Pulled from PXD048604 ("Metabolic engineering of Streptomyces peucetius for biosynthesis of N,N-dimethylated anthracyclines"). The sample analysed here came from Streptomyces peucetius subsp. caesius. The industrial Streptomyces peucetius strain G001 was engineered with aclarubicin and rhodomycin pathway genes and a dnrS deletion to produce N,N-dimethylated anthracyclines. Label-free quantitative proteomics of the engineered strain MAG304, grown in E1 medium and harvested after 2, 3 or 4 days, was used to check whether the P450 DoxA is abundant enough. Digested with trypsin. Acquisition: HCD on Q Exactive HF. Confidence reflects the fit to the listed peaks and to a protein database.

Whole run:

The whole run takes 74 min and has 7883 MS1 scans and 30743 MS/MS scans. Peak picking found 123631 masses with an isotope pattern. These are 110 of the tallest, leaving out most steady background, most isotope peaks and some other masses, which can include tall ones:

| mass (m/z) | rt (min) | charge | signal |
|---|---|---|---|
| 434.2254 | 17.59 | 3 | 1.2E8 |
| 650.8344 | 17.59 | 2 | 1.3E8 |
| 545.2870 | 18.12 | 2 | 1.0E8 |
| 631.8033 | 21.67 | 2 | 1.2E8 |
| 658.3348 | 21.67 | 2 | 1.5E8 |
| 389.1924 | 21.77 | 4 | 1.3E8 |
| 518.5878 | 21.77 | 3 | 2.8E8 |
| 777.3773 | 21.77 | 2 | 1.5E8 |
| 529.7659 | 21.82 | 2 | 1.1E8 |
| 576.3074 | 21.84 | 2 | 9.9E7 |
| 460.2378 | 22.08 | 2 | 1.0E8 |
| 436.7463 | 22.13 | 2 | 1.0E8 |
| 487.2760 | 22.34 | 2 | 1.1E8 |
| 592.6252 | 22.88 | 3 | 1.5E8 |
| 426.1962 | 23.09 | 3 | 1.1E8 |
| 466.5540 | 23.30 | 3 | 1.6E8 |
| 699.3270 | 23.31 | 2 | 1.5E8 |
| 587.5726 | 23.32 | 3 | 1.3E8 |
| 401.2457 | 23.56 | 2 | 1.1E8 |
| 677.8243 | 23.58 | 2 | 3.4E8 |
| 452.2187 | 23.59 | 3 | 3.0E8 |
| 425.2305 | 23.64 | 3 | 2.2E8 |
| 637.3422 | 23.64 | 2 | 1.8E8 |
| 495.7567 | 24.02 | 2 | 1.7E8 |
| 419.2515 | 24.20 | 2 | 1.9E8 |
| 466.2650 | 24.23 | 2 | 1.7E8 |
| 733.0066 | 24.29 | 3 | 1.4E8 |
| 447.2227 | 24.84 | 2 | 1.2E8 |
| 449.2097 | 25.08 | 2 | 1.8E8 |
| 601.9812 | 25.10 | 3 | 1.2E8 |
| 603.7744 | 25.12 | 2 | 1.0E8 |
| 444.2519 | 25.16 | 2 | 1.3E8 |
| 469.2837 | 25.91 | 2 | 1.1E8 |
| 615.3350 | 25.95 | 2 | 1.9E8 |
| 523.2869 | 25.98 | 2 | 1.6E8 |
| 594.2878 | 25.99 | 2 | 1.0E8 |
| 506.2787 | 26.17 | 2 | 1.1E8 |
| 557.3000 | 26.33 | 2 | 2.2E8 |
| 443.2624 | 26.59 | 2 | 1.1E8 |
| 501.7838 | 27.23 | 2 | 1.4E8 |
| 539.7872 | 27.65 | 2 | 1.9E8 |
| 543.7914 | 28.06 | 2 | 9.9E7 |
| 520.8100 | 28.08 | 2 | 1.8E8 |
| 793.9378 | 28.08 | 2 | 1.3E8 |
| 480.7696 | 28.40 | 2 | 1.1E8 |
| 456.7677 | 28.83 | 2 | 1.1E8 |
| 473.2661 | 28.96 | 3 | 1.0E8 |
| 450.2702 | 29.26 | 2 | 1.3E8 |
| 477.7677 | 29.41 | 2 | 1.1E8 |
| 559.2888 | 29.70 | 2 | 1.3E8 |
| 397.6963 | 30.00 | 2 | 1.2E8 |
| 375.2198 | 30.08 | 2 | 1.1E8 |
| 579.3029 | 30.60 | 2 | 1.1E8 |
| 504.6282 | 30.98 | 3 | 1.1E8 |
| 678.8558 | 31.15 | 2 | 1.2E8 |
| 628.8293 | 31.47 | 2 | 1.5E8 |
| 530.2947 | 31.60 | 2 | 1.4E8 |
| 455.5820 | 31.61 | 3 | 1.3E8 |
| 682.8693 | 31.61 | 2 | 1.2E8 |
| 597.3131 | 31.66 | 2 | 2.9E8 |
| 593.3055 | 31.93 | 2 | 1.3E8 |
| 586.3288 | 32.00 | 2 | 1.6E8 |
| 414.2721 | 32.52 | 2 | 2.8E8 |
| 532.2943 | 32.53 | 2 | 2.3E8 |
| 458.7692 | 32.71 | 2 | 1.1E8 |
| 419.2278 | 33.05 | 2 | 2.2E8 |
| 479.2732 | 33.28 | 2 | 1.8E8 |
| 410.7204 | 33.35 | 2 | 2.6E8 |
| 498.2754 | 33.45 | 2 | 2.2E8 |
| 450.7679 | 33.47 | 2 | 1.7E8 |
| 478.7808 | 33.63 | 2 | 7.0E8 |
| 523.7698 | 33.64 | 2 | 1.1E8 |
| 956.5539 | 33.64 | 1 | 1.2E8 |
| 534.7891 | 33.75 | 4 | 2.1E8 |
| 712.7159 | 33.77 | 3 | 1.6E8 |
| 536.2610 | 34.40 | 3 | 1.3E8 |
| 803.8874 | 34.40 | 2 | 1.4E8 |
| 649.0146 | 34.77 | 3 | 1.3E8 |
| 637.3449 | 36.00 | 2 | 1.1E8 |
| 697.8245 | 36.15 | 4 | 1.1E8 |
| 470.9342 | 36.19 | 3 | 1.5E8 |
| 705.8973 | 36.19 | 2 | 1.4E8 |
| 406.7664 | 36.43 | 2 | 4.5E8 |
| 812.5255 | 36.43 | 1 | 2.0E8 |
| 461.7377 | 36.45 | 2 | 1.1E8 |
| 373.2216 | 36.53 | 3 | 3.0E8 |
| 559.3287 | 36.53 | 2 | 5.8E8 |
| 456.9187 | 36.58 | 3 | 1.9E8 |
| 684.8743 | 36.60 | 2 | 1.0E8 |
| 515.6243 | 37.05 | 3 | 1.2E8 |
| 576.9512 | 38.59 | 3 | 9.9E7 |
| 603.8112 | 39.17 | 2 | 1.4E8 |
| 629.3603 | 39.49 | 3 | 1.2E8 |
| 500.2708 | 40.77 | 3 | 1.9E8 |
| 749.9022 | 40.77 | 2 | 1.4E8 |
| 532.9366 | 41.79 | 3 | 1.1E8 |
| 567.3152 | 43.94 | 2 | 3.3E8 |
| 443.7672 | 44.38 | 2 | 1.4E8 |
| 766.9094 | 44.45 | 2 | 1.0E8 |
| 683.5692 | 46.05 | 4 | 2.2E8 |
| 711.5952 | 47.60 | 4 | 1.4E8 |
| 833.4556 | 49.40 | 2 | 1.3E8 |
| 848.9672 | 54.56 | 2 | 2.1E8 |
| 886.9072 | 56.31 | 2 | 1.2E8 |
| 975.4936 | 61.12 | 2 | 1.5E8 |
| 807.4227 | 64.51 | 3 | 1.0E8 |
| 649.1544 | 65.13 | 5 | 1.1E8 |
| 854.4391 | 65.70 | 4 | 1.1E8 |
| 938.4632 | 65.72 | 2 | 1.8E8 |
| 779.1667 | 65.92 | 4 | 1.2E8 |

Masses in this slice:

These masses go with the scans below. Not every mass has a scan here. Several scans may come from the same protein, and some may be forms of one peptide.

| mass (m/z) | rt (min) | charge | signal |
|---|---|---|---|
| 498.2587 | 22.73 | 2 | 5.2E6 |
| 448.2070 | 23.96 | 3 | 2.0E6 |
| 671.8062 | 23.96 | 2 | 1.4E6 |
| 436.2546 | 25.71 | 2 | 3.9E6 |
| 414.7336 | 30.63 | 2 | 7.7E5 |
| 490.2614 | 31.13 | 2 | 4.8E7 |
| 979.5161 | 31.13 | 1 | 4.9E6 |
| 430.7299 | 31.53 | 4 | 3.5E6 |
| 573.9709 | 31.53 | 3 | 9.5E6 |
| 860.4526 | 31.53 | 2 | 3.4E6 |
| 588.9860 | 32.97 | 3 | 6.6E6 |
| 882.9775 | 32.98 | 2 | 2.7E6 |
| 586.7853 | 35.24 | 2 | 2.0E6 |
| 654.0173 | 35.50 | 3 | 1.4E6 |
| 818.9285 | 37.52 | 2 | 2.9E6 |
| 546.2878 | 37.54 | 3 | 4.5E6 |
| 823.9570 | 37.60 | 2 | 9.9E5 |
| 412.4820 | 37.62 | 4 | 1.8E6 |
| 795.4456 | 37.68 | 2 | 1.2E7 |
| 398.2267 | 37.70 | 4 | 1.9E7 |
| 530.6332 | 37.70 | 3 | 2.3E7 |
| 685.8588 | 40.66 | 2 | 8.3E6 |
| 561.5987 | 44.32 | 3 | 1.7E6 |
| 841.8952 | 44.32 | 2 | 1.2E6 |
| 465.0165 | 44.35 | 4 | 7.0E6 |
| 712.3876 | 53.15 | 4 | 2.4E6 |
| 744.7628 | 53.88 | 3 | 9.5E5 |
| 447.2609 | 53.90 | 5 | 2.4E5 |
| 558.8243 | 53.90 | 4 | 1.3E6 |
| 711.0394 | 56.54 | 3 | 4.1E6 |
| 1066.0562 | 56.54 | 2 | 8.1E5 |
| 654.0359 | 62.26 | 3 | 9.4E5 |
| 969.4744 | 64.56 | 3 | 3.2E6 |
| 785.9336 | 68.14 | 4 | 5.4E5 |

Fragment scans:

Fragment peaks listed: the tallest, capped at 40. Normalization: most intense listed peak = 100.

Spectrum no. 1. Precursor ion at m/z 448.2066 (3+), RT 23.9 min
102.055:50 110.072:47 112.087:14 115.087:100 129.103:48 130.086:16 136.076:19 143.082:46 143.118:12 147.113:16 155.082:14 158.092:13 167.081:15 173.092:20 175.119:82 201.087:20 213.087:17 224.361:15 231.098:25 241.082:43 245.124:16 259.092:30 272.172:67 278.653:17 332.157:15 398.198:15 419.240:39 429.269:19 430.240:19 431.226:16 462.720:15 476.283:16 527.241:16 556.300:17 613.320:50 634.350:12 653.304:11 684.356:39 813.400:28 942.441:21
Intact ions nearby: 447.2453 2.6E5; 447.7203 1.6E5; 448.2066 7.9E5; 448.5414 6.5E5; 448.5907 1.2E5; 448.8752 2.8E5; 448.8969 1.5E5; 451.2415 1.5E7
Sequence: AAEEEEAGHFPR
Confidence: 99%
Marked peaks:
| m/z | ion |
|---|---|
| 175.119 | y1+ |
| 272.172 | y2+ |
| 419.240 | y3+ |
| 556.300 | y4+ |
| 278.653 | y4++ |
| 613.320 | y5+ |
| 684.356 | y6+ |
| 813.400 | y7+ |
| 942.441 | y8+ |
| 143.082 | b2+ |
| 158.092 | y1-NH3+ |
| 398.198 | y7-H2O++ |
| 462.720 | y8-H2O++ |
| 527.241 | y9-H2O++ |
| 115.087 | a2+ |
| 173.092 | int. AE-CO |
| 201.087 | int. AE |
| 231.098 | int. EE-CO |
| 241.082 | int. EE-H2O |
| 259.092 | int. EE |
| 102.055 | imm E |
| 110.072 | imm H |
| 112.087 | imm R-NH3 |

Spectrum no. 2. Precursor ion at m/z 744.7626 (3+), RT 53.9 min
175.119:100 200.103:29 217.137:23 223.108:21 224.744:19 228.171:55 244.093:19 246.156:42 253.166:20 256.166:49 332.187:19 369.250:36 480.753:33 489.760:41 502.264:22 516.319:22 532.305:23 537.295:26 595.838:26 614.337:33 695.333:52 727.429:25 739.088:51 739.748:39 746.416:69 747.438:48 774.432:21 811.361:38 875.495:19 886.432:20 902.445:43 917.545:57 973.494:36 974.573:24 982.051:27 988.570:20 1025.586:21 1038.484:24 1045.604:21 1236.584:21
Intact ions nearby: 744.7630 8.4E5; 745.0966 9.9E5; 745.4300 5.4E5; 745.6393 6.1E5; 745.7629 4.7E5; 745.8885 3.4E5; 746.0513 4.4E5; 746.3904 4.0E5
Sequence: LRGAHQVESLVANLISVNRR
Confidence: 90%
Marked peaks:
| m/z | ion |
|---|---|
| 175.119 | y1+ |
| 982.051 | y18++ |
| 332.187 | b6++ |
| 489.760 | b9++ |
| 595.838 | b11++ |
| 614.337 | y5-NH3+ |
| 727.429 | y6-NH3+ |
| 1025.586 | y9-NH3+ |
| 253.166 | b2-NH3+ |
| 480.753 | b9-H2O++ |
| 537.295 | b10-H2O++ |
| 739.088 | parent-NH3+++ |

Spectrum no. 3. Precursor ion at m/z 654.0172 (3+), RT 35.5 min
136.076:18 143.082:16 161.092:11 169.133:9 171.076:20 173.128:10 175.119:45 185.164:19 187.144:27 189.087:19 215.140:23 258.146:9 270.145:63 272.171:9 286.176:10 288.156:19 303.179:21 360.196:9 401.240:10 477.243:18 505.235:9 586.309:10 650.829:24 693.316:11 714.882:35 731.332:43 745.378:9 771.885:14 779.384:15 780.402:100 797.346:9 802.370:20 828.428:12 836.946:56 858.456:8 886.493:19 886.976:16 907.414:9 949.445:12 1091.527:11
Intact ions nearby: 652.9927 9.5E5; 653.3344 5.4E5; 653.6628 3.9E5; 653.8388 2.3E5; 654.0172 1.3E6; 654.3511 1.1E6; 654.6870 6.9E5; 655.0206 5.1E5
Sequence: STVIMKENLEELNQRR
Confidence: 90%
Marked peaks:
| m/z | ion |
|---|---|
| 175.119 | y1+ |
| 586.309 | y9++ |
| 650.829 | y10++ |
| 714.882 | y11++ |
| 780.402 | y12++ |
| 836.946 | y13++ |
| 189.087 | b2+ |
| 288.156 | b3+ |
| 401.240 | b4+ |
| 771.885 | y12-NH3++ |
| 828.428 | y13-NH3++ |
| 171.076 | b2-H2O+ |
| 270.145 | b3-H2O+ |
| 161.092 | a2+ |
| 258.146 | int. KE |

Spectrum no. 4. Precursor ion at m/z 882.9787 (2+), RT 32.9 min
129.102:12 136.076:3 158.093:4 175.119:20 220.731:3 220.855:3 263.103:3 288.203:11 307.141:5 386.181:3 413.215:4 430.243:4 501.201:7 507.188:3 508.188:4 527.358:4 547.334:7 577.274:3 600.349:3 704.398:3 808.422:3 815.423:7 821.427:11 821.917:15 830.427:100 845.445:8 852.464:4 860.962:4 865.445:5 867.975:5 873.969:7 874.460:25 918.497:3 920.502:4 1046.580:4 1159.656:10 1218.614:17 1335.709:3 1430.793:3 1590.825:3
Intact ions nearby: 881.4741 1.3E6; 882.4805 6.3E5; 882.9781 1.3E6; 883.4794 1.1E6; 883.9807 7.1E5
Sequence: KVYRPFESGLASPTGR
Confidence: 90%
Protein: Pyruvate carboxylase (OGH68_01335, A0ABY6HZW2)
Marked peaks:
| m/z | ion |
|---|---|
| 175.119 | y1+ |
| 430.243 | y4+ |
| 845.445 | y9+ |
| 1218.614 | y12+ |
| 547.334 | b4+ |
| 920.502 | b7+ |
| 1335.709 | b12+ |
| 1590.825 | b15+ |
| 158.093 | y1-NH3+ |
| 413.215 | y4-NH3+ |
| 873.969 | parent-H2O++ |
| 874.460 | parent-NH3++ |
| 136.076 | imm Y |

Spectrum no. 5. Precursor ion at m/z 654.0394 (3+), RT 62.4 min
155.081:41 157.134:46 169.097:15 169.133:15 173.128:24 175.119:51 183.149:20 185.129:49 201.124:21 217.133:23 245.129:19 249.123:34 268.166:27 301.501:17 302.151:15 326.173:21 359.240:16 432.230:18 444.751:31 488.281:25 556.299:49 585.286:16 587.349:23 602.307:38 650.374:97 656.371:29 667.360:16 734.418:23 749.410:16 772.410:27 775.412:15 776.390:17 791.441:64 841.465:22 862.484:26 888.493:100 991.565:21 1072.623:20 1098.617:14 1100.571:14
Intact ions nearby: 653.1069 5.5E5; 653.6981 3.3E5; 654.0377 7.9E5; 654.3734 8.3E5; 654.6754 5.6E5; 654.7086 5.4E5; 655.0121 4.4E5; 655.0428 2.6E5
Sequence: IALQLHGEPLPGFVEALR
Confidence: 99%
Marked peaks:
| m/z | ion |
|---|---|
| 175.119 | y1+ |
| 359.240 | y3+ |
| 488.281 | y4+ |
| 587.349 | y5+ |
| 734.418 | y6+ |
| 791.441 | y7+ |
| 888.493 | y8+ |
| 444.751 | y8++ |
| 1098.617 | y10+ |
| 185.129 | b2+ |
| 862.484 | b8+ |
| 1072.623 | b10+ |
| 157.134 | a2+ |
| 155.081 | int. PG |
| 268.166 | int. LPG |
| 302.151 | int. PGF |

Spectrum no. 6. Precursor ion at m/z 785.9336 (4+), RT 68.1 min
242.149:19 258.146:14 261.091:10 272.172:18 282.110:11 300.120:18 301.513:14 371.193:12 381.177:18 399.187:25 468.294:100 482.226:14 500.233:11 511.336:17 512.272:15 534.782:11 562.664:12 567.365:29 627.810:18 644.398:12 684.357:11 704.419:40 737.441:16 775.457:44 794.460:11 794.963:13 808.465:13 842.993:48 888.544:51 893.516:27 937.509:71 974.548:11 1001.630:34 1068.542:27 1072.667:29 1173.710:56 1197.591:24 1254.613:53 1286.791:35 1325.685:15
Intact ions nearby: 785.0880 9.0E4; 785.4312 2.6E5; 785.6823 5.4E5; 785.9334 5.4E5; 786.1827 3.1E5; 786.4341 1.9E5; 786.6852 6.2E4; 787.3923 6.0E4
Sequence: unassigned

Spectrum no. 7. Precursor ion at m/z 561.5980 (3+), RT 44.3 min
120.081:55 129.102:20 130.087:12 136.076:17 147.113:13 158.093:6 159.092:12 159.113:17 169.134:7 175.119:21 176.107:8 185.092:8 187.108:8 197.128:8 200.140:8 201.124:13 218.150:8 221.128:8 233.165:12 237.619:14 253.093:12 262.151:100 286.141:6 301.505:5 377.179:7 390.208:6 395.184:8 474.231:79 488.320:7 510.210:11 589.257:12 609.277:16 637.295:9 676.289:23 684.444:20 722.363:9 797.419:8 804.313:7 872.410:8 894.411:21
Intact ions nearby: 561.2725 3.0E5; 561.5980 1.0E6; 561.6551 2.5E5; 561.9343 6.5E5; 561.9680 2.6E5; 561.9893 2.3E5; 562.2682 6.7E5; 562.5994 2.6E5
Sequence: WAHDVLGDLSDPDSR
Confidence: 99%
Marked peaks:
| m/z | ion |
|---|---|
| 175.119 | y1+ |
| 262.151 | y2+ |
| 377.179 | y3+ |
| 474.231 | y4+ |
| 237.619 | y4++ |
| 589.257 | y5+ |
| 676.289 | y6+ |
| 395.184 | b3+ |
| 510.210 | b4+ |
| 609.277 | b5+ |
| 722.363 | b6+ |
| 894.411 | b8+ |
| 158.093 | y1-NH3+ |
| 201.124 | int. LS |
| 253.093 | int. HD |
| 286.141 | int. LGD |
| 159.092 | imm W |

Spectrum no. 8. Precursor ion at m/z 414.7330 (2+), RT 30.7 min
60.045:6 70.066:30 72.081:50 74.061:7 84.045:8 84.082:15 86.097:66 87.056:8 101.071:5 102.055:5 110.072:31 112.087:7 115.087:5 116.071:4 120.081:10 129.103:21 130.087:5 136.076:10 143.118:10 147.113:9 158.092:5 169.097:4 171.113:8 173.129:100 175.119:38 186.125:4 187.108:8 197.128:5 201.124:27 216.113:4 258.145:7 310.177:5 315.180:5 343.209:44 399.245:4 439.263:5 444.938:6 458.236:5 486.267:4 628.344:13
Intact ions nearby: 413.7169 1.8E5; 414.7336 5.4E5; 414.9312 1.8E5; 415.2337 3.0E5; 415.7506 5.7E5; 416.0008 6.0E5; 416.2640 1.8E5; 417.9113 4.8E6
Sequence: SLGLDPAR
Confidence: 70%
Protein: Purine nucleoside phosphorylase (pgeF, A0ABY6I3Q9), if the peptide is right
Marked peaks:
| m/z | ion |
|---|---|
| 175.119 | y1+ |
| 343.209 | y3+ |
| 458.236 | y4+ |
| 628.344 | y6+ |
| 201.124 | b2+ |
| 258.145 | b3+ |
| 158.092 | y1-NH3+ |
| 60.045 | a1+ |
| 173.129 | a2+ |
| 143.118 | int. LG-CO |
| 169.097 | int. PA |
| 171.113 | int. LG |
| 70.066 | imm P |
| 86.097 | imm L/I |
| 112.087 | imm R-NH3 |

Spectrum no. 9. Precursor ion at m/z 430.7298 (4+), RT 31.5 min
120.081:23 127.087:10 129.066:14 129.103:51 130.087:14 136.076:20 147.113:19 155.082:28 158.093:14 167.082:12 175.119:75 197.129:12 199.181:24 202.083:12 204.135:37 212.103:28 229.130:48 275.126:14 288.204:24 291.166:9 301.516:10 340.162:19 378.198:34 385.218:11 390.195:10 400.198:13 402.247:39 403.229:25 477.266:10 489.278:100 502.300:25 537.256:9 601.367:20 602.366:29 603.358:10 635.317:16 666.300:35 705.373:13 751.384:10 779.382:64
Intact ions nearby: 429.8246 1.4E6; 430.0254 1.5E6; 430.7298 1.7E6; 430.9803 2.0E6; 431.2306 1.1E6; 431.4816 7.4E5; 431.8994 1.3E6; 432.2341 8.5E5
Sequence: VYHHEIPGGQLSNLR
Confidence: 99%
Protein: Pyruvate carboxylase (OGH68_01335, A0ABY6HZW2)
Marked peaks:
| m/z | ion |
|---|---|
| 175.119 | y1+ |
| 288.204 | y2+ |
| 402.247 | y3+ |
| 489.278 | y4+ |
| 602.366 | y5+ |
| 400.198 | b3+ |
| 537.256 | b4+ |
| 666.300 | b5+ |
| 779.382 | b6+ |
| 390.195 | b6++ |
| 158.093 | y1-NH3+ |
| 385.218 | y3-NH3+ |
| 751.384 | a6+ |
| 127.087 | int. PG-CO |
| 155.082 | int. PG |
| 202.083 | int. SN |
| 212.103 | int. PGG |
| 275.126 | int. HH |
| 340.162 | int. PGGQ |
| 136.076 | imm Y |

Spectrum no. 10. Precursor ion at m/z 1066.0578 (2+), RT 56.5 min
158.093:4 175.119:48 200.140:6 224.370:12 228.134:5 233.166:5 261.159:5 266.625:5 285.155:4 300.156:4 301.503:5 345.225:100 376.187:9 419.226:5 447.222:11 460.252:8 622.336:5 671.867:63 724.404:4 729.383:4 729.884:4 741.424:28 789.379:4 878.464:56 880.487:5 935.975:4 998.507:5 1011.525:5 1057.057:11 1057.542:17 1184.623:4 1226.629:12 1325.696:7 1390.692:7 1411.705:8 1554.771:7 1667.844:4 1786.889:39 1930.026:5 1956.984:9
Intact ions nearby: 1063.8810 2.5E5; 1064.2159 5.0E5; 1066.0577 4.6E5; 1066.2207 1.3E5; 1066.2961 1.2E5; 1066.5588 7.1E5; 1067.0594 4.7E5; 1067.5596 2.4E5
Sequence: IFDALNDVSQMRPAIDAVR
Confidence: 99%
Protein: Pyruvate carboxylase (OGH68_01335, A0ABY6HZW2)
Marked peaks:
| m/z | ion |
|---|---|
| 175.119 | y1+ |
| 345.225 | y3+ |
| 460.252 | y4+ |
| 741.424 | y7+ |
| 622.336 | y11++ |
| 671.867 | y12++ |
| 729.383 | y13++ |
| 878.464 | y16++ |
| 935.975 | y17++ |
| 261.159 | b2+ |
| 376.187 | b3+ |
| 447.222 | b4+ |
| 789.379 | b7+ |
| 1390.692 | b12+ |
| 1786.889 | b16+ |
| 1956.984 | b18+ |
| 158.093 | y1-NH3+ |
| 724.404 | y7-NH3+ |
| 1226.629 | y11-NH3+ |
| 1325.696 | y12-NH3+ |
| 1554.771 | y14-NH3+ |
| 1667.844 | y15-NH3+ |
| 233.166 | a2+ |
| 419.226 | a4+ |
| 1057.057 | parent-H2O++ |
| 1057.542 | parent-NH3++ |
| 200.140 | int. LN-CO |
| 228.134 | int. LN |
| 300.156 | int. DAL |
| 729.884 | y13++ M+1 |

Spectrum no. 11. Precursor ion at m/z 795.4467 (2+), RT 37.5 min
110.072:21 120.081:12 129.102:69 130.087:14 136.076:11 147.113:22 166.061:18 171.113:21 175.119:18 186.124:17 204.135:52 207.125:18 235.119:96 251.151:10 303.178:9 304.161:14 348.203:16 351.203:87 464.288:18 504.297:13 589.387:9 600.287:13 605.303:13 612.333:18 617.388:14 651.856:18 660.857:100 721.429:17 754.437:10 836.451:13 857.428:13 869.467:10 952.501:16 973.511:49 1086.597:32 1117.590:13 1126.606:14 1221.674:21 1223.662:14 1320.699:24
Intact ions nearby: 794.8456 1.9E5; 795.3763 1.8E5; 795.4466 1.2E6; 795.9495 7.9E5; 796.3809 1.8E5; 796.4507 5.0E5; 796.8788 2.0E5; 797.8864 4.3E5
Sequence: IGVPHLHDEKIFGK
Confidence: 99%
Marked peaks:
| m/z | ion |
|---|---|
| 147.113 | y1+ |
| 204.135 | y2+ |
| 351.203 | y3+ |
| 464.288 | y4+ |
| 721.429 | y6+ |
| 836.451 | y7+ |
| 973.511 | y8+ |
| 1086.597 | y9+ |
| 1223.662 | y10+ |
| 612.333 | y10++ |
| 1320.699 | y11+ |
| 660.857 | y11++ |
| 171.113 | b2+ |
| 504.297 | b5+ |
| 754.437 | b7+ |
| 869.467 | b8+ |
| 1126.606 | b10+ |
| 129.102 | y1-H2O+ |
| 130.087 | y1-NH3+ |
| 186.124 | y2-H2O+ |
| 651.856 | y11-H2O++ |
| 1221.674 | b11-H2O+ |
| 207.125 | int. PH-CO |
| 235.119 | int. PH |
| 251.151 | int. HL |
| 348.203 | int. PHL |
| 600.287 | int. PHLHD |
| 110.072 | imm H |
| 120.081 | imm F |

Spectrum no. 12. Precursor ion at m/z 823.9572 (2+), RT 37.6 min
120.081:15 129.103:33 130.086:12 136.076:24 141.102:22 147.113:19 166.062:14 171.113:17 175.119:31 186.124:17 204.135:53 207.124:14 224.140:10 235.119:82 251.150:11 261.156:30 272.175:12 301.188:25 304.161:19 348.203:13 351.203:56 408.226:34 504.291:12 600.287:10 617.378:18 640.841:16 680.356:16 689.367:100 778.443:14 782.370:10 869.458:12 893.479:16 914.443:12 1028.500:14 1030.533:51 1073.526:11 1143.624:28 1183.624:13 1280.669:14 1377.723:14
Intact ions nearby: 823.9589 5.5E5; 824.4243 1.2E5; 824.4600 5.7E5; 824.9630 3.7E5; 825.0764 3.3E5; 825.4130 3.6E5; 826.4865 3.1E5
Against scan 11, the neutral mass is about 57.02 Da heavier. The peaks in common include that scan's b2+, b5+, b8+, y1+, y2+ and y3+. Shifted by that mass: scan 11's b10+ to 1183.624, y6+ to 778.443, y7+ to 893.479, y8+ to 1030.533, y9+ to 1143.624.
Sequence: IGVPHLHDEK(cam)IFGK
Confidence: 60%
Also possible: IGVPHLHDE(cam)KIFGK, probability 10%
Marked peaks (top candidate):
| m/z | ion |
|---|---|
| 147.113 | y1+ |
| 204.135 | y2+ |
| 351.203 | y3+ |
| 778.443 | y6+ |
| 893.479 | y7+ |
| 1030.533 | y8+ |
| 1143.624 | y9+ |
| 1280.669 | y10+ |
| 640.841 | y10++ |
| 1377.723 | y11+ |
| 689.367 | y11++ |
| 171.113 | b2+ |
| 504.291 | b5+ |
| 617.378 | b6+ |
| 869.458 | b8+ |
| 1183.624 | b10+ |
| 129.103 | y1-H2O+ |
| 130.086 | y1-NH3+ |
| 186.124 | y2-H2O+ |
| 680.356 | y11-H2O++ |
| 207.124 | int. PH-CO |
| 235.119 | int. PH |
| 251.150 | int. HL |
| 348.203 | int. PHL |
| 600.287 | int. PHLHD |
| 120.081 | imm F |

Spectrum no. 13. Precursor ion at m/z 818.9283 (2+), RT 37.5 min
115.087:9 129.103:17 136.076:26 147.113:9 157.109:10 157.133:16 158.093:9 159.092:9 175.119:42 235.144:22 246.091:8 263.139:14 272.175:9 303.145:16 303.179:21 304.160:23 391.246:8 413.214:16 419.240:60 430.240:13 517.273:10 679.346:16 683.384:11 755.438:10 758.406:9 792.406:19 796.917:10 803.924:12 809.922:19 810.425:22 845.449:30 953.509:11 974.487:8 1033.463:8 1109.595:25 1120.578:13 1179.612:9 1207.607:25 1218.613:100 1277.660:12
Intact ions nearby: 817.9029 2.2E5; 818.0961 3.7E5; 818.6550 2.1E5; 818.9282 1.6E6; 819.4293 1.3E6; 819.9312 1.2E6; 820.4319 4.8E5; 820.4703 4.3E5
Compared with scan 4, the neutral mass is about 128.10 Da lighter. Shared peaks include scan 4's y1+, y4+, y9+ and y12+. Shifted by that mass: that scan's b4+ to 419.240 (b3+ here), b7+ to 792.406 (b6+ here), b12+ to 1207.607 (b11+ here).
Sequence: VYRPFESGLASPTGR
Confidence: 99%
Protein: Pyruvate carboxylase (OGH68_01335, A0ABY6HZW2)
Marked peaks:
| m/z | ion |
|---|---|
| 175.119 | y1+ |
| 430.240 | y4+ |
| 517.273 | y5+ |
| 845.449 | y9+ |
| 974.487 | y10+ |
| 1218.613 | y12+ |
| 263.139 | b2+ |
| 419.240 | b3+ |
| 792.406 | b6+ |
| 1120.578 | b10+ |
| 1207.607 | b11+ |
| 157.109 | y1-H2O+ |
| 158.093 | y1-NH3+ |
| 413.214 | y4-NH3+ |
| 683.384 | y7-H2O+ |
| 679.346 | y13-NH3++ |
| 235.144 | a2+ |
| 391.246 | a3+ |
| 1179.612 | a11+ |
| 809.922 | parent-H2O++ |
| 136.076 | imm Y |
| 810.425 | parent-H2O++ M+1 |

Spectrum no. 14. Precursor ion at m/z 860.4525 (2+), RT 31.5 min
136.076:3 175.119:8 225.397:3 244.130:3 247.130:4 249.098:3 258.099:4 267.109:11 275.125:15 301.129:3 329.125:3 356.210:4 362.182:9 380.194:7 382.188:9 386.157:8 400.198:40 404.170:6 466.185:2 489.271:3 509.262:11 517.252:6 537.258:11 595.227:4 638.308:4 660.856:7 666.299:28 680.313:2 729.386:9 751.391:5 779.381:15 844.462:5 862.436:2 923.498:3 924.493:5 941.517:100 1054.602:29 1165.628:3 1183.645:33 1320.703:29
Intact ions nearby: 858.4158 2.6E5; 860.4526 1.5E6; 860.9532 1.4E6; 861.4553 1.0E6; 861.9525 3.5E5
Same neutral mass as scan 9, at another charge and at about the same time. The peaks in common include scan 9's b3+, b4+, b5+, b6+ and y1+.
Sequence: VYHHEIPGGQLSNLR
Confidence: 99%
Protein: Pyruvate carboxylase (OGH68_01335, A0ABY6HZW2)
Marked peaks:
| m/z | ion |
|---|---|
| 175.119 | y1+ |
| 844.462 | y8+ |
| 941.517 | y9+ |
| 1054.602 | y10+ |
| 1183.645 | y11+ |
| 1320.703 | y12+ |
| 660.856 | y12++ |
| 729.386 | y13++ |
| 400.198 | b3+ |
| 537.258 | b4+ |
| 666.299 | b5+ |
| 779.381 | b6+ |
| 923.498 | y9-H2O+ |
| 924.493 | y9-NH3+ |
| 1165.628 | y11-H2O+ |
| 382.188 | b3-H2O+ |
| 509.262 | a4+ |
| 638.308 | a5+ |
| 751.391 | a6+ |
| 247.130 | int. HH-CO |
| 249.098 | int. HE-H2O |
| 267.109 | int. HE |
| 275.125 | int. HH |
| 301.129 | int. YH |
| 362.182 | int. HEI-H2O |
| 380.194 | int. HEI |
| 386.157 | int. HHE-H2O |
| 404.170 | int. HHE |
| 517.252 | int. HHEI |
| 136.076 | imm Y |

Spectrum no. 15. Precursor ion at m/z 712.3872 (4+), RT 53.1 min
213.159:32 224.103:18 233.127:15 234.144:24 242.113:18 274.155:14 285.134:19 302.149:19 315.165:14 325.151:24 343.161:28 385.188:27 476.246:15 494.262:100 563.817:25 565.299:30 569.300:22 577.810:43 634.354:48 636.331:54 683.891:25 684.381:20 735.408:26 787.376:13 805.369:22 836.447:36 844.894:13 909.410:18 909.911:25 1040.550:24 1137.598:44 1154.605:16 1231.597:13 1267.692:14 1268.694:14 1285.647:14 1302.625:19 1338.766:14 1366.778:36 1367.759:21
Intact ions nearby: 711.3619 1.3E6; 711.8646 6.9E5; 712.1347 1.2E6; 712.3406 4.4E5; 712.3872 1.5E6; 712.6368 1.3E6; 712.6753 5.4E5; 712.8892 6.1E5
Sequence: no reliable match

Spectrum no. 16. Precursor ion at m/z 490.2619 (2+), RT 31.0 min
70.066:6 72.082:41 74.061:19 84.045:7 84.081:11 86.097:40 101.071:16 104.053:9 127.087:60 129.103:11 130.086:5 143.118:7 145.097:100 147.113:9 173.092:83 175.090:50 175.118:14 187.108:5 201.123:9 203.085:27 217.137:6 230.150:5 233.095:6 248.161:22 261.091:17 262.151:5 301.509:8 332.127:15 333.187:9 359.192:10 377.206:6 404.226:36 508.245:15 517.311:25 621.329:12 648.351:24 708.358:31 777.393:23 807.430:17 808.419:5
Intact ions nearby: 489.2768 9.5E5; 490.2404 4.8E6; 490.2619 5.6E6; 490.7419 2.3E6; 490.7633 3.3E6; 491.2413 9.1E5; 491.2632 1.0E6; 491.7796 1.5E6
Sequence: TAVSIMETK
Confidence: 99%
Marked peaks:
| m/z | ion |
|---|---|
| 147.113 | y1+ |
| 248.161 | y2+ |
| 377.206 | y3+ |
| 508.245 | y4+ |
| 621.329 | y5+ |
| 708.358 | y6+ |
| 807.430 | y7+ |
| 173.092 | b2+ |
| 359.192 | b4+ |
| 129.103 | y1-H2O+ |
| 130.086 | y1-NH3+ |
| 230.150 | y2-H2O+ |
| 74.061 | a1+ |
| 145.097 | a2+ |
| 187.108 | int. VS |
| 201.123 | int. SI |
| 233.095 | int. ME-CO |
| 261.091 | int. ME |
| 72.082 | imm V |
| 84.045 | imm E-H2O |
| 84.081 | imm K-NH3 |
| 86.097 | imm L/I |
| 104.053 | imm M |

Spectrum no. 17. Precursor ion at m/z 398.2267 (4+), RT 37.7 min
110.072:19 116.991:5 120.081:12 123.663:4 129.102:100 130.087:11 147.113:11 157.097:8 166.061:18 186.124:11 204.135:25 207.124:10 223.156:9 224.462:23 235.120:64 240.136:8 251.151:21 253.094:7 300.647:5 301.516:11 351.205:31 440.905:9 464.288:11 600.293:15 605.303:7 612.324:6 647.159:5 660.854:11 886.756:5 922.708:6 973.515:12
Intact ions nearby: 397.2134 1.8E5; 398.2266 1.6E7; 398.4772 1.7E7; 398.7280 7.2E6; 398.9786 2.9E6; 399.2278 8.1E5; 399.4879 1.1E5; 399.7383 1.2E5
The same neutral mass as scan 11, at another charge and at about the same time. Shared peaks include scan 11's y1+, y2+, y3+, y4+, y8+, y10++ and y11++.
Sequence: IGVPHLHDEKIFGK
Confidence: 99%
Marked peaks:
| m/z | ion |
|---|---|
| 147.113 | y1+ |
| 204.135 | y2+ |
| 351.205 | y3+ |
| 464.288 | y4+ |
| 973.515 | y8+ |
| 612.324 | y10++ |
| 660.854 | y11++ |
| 440.905 | y11+++ |
| 129.102 | y1-H2O+ |
| 130.087 | y1-NH3+ |
| 186.124 | y2-H2O+ |
| 600.293 | int. PHLHD |
| 110.072 | imm H |
| 120.081 | imm F |

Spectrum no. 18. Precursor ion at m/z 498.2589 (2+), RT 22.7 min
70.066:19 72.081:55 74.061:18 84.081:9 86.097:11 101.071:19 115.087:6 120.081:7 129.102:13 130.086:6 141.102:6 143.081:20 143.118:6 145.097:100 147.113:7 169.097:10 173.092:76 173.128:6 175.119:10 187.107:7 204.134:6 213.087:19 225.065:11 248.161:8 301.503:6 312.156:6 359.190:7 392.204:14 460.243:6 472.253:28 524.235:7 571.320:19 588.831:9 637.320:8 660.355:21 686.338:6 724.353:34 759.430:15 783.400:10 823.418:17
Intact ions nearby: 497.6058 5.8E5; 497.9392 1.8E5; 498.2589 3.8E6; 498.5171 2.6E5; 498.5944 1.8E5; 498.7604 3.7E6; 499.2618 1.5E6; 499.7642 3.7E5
Compared with scan 16, this peptide measures about 15.99 Da heavier. Shared peaks include that scan's b2+, b4+, y1+ and y2+. Shifted by that mass: scan 16's y4+ to 524.235, y5+ to 637.320, y6+ to 724.353, y7+ to 823.418.
Sequence: TAVSIM(ox)ETK
Confidence: 99%
Marked peaks:
| m/z | ion |
|---|---|
| 147.113 | y1+ |
| 248.161 | y2+ |
| 524.235 | y4+ |
| 637.320 | y5+ |
| 724.353 | y6+ |
| 823.418 | y7+ |
| 173.092 | b2+ |
| 359.190 | b4+ |
| 129.102 | y1-H2O+ |
| 130.086 | y1-NH3+ |
| 660.355 | y6-CH4SO+ |
| 74.061 | a1+ |
| 145.097 | a2+ |
| 169.097 | int. VS-H2O |
| 187.107 | int. VS |
| 72.081 | imm V |
| 84.081 | imm K-NH3 |
| 86.097 | imm L/I |

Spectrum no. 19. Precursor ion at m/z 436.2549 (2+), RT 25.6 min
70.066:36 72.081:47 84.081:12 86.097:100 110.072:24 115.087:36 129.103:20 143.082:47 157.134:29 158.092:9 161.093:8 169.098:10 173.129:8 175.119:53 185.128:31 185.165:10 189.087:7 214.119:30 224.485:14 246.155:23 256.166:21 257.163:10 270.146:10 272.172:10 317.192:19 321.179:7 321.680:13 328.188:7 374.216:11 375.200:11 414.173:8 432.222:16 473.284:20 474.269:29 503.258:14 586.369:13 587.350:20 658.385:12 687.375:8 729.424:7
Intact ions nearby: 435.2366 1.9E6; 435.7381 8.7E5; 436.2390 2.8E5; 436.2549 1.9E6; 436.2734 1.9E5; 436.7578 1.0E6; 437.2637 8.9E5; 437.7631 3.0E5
Sequence: AAAALVEAR
Confidence: 99%
Marked peaks:
| m/z | ion |
|---|---|
| 175.119 | y1+ |
| 246.155 | y2+ |
| 375.200 | y3+ |
| 474.269 | y4+ |
| 587.350 | y5+ |
| 658.385 | y6+ |
| 729.424 | y7+ |
| 143.082 | b2+ |
| 214.119 | b3+ |
| 158.092 | y1-NH3+ |
| 321.179 | y6-NH3++ |
| 115.087 | a2+ |
| 157.134 | int. AL-CO |
| 185.128 | int. AL |
| 256.166 | int. AAL |
| 72.081 | imm V |
| 86.097 | imm L/I |

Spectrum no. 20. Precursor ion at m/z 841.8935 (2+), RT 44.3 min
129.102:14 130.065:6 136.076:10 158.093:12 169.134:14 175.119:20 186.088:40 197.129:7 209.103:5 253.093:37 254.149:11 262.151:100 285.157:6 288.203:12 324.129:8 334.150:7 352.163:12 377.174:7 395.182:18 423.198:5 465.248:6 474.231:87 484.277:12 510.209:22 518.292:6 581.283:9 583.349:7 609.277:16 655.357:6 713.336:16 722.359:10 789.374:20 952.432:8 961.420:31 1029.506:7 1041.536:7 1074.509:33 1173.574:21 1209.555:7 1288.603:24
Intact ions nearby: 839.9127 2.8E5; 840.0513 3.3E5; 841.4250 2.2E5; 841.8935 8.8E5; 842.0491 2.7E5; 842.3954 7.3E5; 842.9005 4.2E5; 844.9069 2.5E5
The same neutral mass as scan 7, at another charge and at about the same time. The peaks in common include scan 7's b3+, b4+, b5+, b6+, y1+, y2+, y3+ and y4+.
Sequence: WAHDVLGDLSDPDSR
Confidence: 99%
Marked peaks:
| m/z | ion |
|---|---|
| 175.119 | y1+ |
| 262.151 | y2+ |
| 377.174 | y3+ |
| 474.231 | y4+ |
| 789.374 | y7+ |
| 961.420 | y9+ |
| 1074.509 | y10+ |
| 1173.574 | y11+ |
| 1288.603 | y12+ |
| 713.336 | y13++ |
| 395.182 | b3+ |
| 510.209 | b4+ |
| 609.277 | b5+ |
| 722.359 | b6+ |
| 1209.555 | b11+ |
| 158.093 | y1-NH3+ |
| 581.283 | a5+ |
| 209.103 | int. AH |
| 253.093 | int. HD |
| 324.129 | int. AHD |
| 352.163 | int. HDV |
| 423.198 | int. AHDV |
| 465.248 | int. HDVL |

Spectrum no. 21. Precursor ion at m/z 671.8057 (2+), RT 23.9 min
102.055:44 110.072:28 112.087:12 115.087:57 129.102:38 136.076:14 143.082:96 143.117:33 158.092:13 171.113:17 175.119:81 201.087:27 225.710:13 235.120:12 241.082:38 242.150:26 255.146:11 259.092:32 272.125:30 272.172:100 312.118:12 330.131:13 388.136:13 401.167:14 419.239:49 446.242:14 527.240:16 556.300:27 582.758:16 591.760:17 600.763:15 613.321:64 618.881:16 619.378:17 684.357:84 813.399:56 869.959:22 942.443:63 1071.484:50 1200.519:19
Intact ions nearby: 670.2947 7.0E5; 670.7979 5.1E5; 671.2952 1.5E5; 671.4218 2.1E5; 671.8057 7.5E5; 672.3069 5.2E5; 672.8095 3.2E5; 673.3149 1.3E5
The same neutral mass as scan 1, at another charge and at about the same time. Recurring here: scan 1's y1+, y2+, y3+, y4+, y5+, y6+, y7+ and y8+.
Sequence: AAEEEEAGHFPR
Confidence: 99%
Marked peaks:
| m/z | ion |
|---|---|
| 175.119 | y1+ |
| 272.172 | y2+ |
| 419.239 | y3+ |
| 556.300 | y4+ |
| 613.321 | y5+ |
| 684.357 | y6+ |
| 813.399 | y7+ |
| 942.443 | y8+ |
| 1071.484 | y9+ |
| 1200.519 | y10+ |
| 600.763 | y10++ |
| 143.082 | b2+ |
| 272.125 | b3+ |
| 401.167 | b4+ |
| 158.092 | y1-NH3+ |
| 255.146 | y2-NH3+ |
| 527.240 | y9-H2O++ |
| 591.760 | y10-H2O++ |
| 115.087 | a2+ |
| 201.087 | int. AE |
| 241.082 | int. EE-H2O |
| 259.092 | int. EE |
| 312.118 | int. AEE-H2O |
| 330.131 | int. AEE |
| 388.136 | int. EEE |
| 102.055 | imm E |
| 110.072 | imm H |
| 112.087 | imm R-NH3 |

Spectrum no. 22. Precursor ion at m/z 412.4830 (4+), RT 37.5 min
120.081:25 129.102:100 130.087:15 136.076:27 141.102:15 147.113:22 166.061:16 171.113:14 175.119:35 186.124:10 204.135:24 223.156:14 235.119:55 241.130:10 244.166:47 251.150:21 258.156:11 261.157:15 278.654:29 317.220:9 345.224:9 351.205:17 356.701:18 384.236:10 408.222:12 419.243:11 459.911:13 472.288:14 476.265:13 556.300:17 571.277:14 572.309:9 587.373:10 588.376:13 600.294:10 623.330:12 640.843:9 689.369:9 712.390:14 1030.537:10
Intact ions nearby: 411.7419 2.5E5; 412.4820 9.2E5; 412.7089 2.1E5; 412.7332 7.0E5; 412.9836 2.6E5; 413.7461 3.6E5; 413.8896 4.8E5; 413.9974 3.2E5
Sequence: IGVPHLHDEK(cam)IFGK
Confidence: 40%
Also possible: IGVPHLH(cam)DEKIFGK, probability 20%; IGVPHLHDE(cam)KIFGK, probability 5%; IGVPHLHD(cam)EKIFGK, probability 5%
Marked peaks (top candidate):
| m/z | ion |
|---|---|
| 147.113 | y1+ |
| 204.135 | y2+ |
| 351.205 | y3+ |
| 1030.537 | y8+ |
| 572.309 | y9++ |
| 640.843 | y10++ |
| 689.369 | y11++ |
| 459.911 | y11+++ |
| 171.113 | b2+ |
| 129.102 | y1-H2O+ |
| 130.087 | y1-NH3+ |
| 186.124 | y2-H2O+ |
| 408.222 | parent-NH3++++ |
| 600.294 | int. PHLHD |
| 120.081 | imm F |

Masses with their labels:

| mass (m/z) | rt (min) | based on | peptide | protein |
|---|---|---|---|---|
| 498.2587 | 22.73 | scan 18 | TAVSIM(ox)ETK | - |
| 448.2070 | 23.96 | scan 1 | AAEEEEAGHFPR | - |
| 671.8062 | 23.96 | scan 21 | AAEEEEAGHFPR | - |
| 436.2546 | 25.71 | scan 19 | AAAALVEAR | - |
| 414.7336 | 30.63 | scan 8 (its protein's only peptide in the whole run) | SLGLDPAR (uncertain) | pgeF, if the peptide is right (rests on one peptide) |
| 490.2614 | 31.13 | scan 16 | TAVSIMETK | - |
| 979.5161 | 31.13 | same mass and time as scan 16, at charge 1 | TAVSIMETK | - |
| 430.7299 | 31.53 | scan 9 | VYHHEIPGGQLSNLR | Pyruvate carboxylase (A0ABY6HZW2) |
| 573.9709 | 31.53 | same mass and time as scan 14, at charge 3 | VYHHEIPGGQLSNLR | Pyruvate carboxylase (A0ABY6HZW2) |
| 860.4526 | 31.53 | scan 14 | VYHHEIPGGQLSNLR | Pyruvate carboxylase (A0ABY6HZW2) |
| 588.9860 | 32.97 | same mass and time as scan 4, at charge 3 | KVYRPFESGLASPTGR | Pyruvate carboxylase (A0ABY6HZW2) |
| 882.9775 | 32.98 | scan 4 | KVYRPFESGLASPTGR | Pyruvate carboxylase (A0ABY6HZW2) |
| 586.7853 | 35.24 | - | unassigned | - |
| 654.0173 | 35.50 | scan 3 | STVIMKENLEELNQRR | - |
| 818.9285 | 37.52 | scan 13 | VYRPFESGLASPTGR | Pyruvate carboxylase (A0ABY6HZW2) |
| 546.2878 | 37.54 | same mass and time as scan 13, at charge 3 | VYRPFESGLASPTGR | Pyruvate carboxylase (A0ABY6HZW2) |
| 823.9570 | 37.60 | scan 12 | IGVPHLHDEK(cam)IFGK (uncertain) | - |
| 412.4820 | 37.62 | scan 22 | IGVPHLHDEK(cam)IFGK (only a guess) | - |
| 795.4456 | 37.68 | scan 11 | IGVPHLHDEKIFGK | - |
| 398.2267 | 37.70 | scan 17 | IGVPHLHDEKIFGK | - |
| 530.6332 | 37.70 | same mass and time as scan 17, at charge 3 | IGVPHLHDEKIFGK | - |
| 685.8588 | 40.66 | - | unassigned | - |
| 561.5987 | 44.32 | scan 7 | WAHDVLGDLSDPDSR | - |
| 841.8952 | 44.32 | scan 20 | WAHDVLGDLSDPDSR | - |
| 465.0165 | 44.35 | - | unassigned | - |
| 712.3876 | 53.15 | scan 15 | unassigned | - |
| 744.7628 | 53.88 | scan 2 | LRGAHQVESLVANLISVNRR | - |
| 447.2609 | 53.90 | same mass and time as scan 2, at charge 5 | LRGAHQVESLVANLISVNRR | - |
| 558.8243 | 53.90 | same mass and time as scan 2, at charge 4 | LRGAHQVESLVANLISVNRR | - |
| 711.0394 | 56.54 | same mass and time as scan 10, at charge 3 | IFDALNDVSQMRPAIDAVR | Pyruvate carboxylase (A0ABY6HZW2) |
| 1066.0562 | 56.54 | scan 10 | IFDALNDVSQMRPAIDAVR | Pyruvate carboxylase (A0ABY6HZW2) |
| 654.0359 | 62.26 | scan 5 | IALQLHGEPLPGFVEALR | - |
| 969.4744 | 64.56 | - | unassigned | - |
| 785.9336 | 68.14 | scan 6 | unassigned | - |

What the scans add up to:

- Scans 4, 9, 10, 13 and 14: 4 peptides of Pyruvate carboxylase (OGH68_01335, A0ABY6HZW2). These scans cover residues 638-656 and 805-835 of its 1126 residues.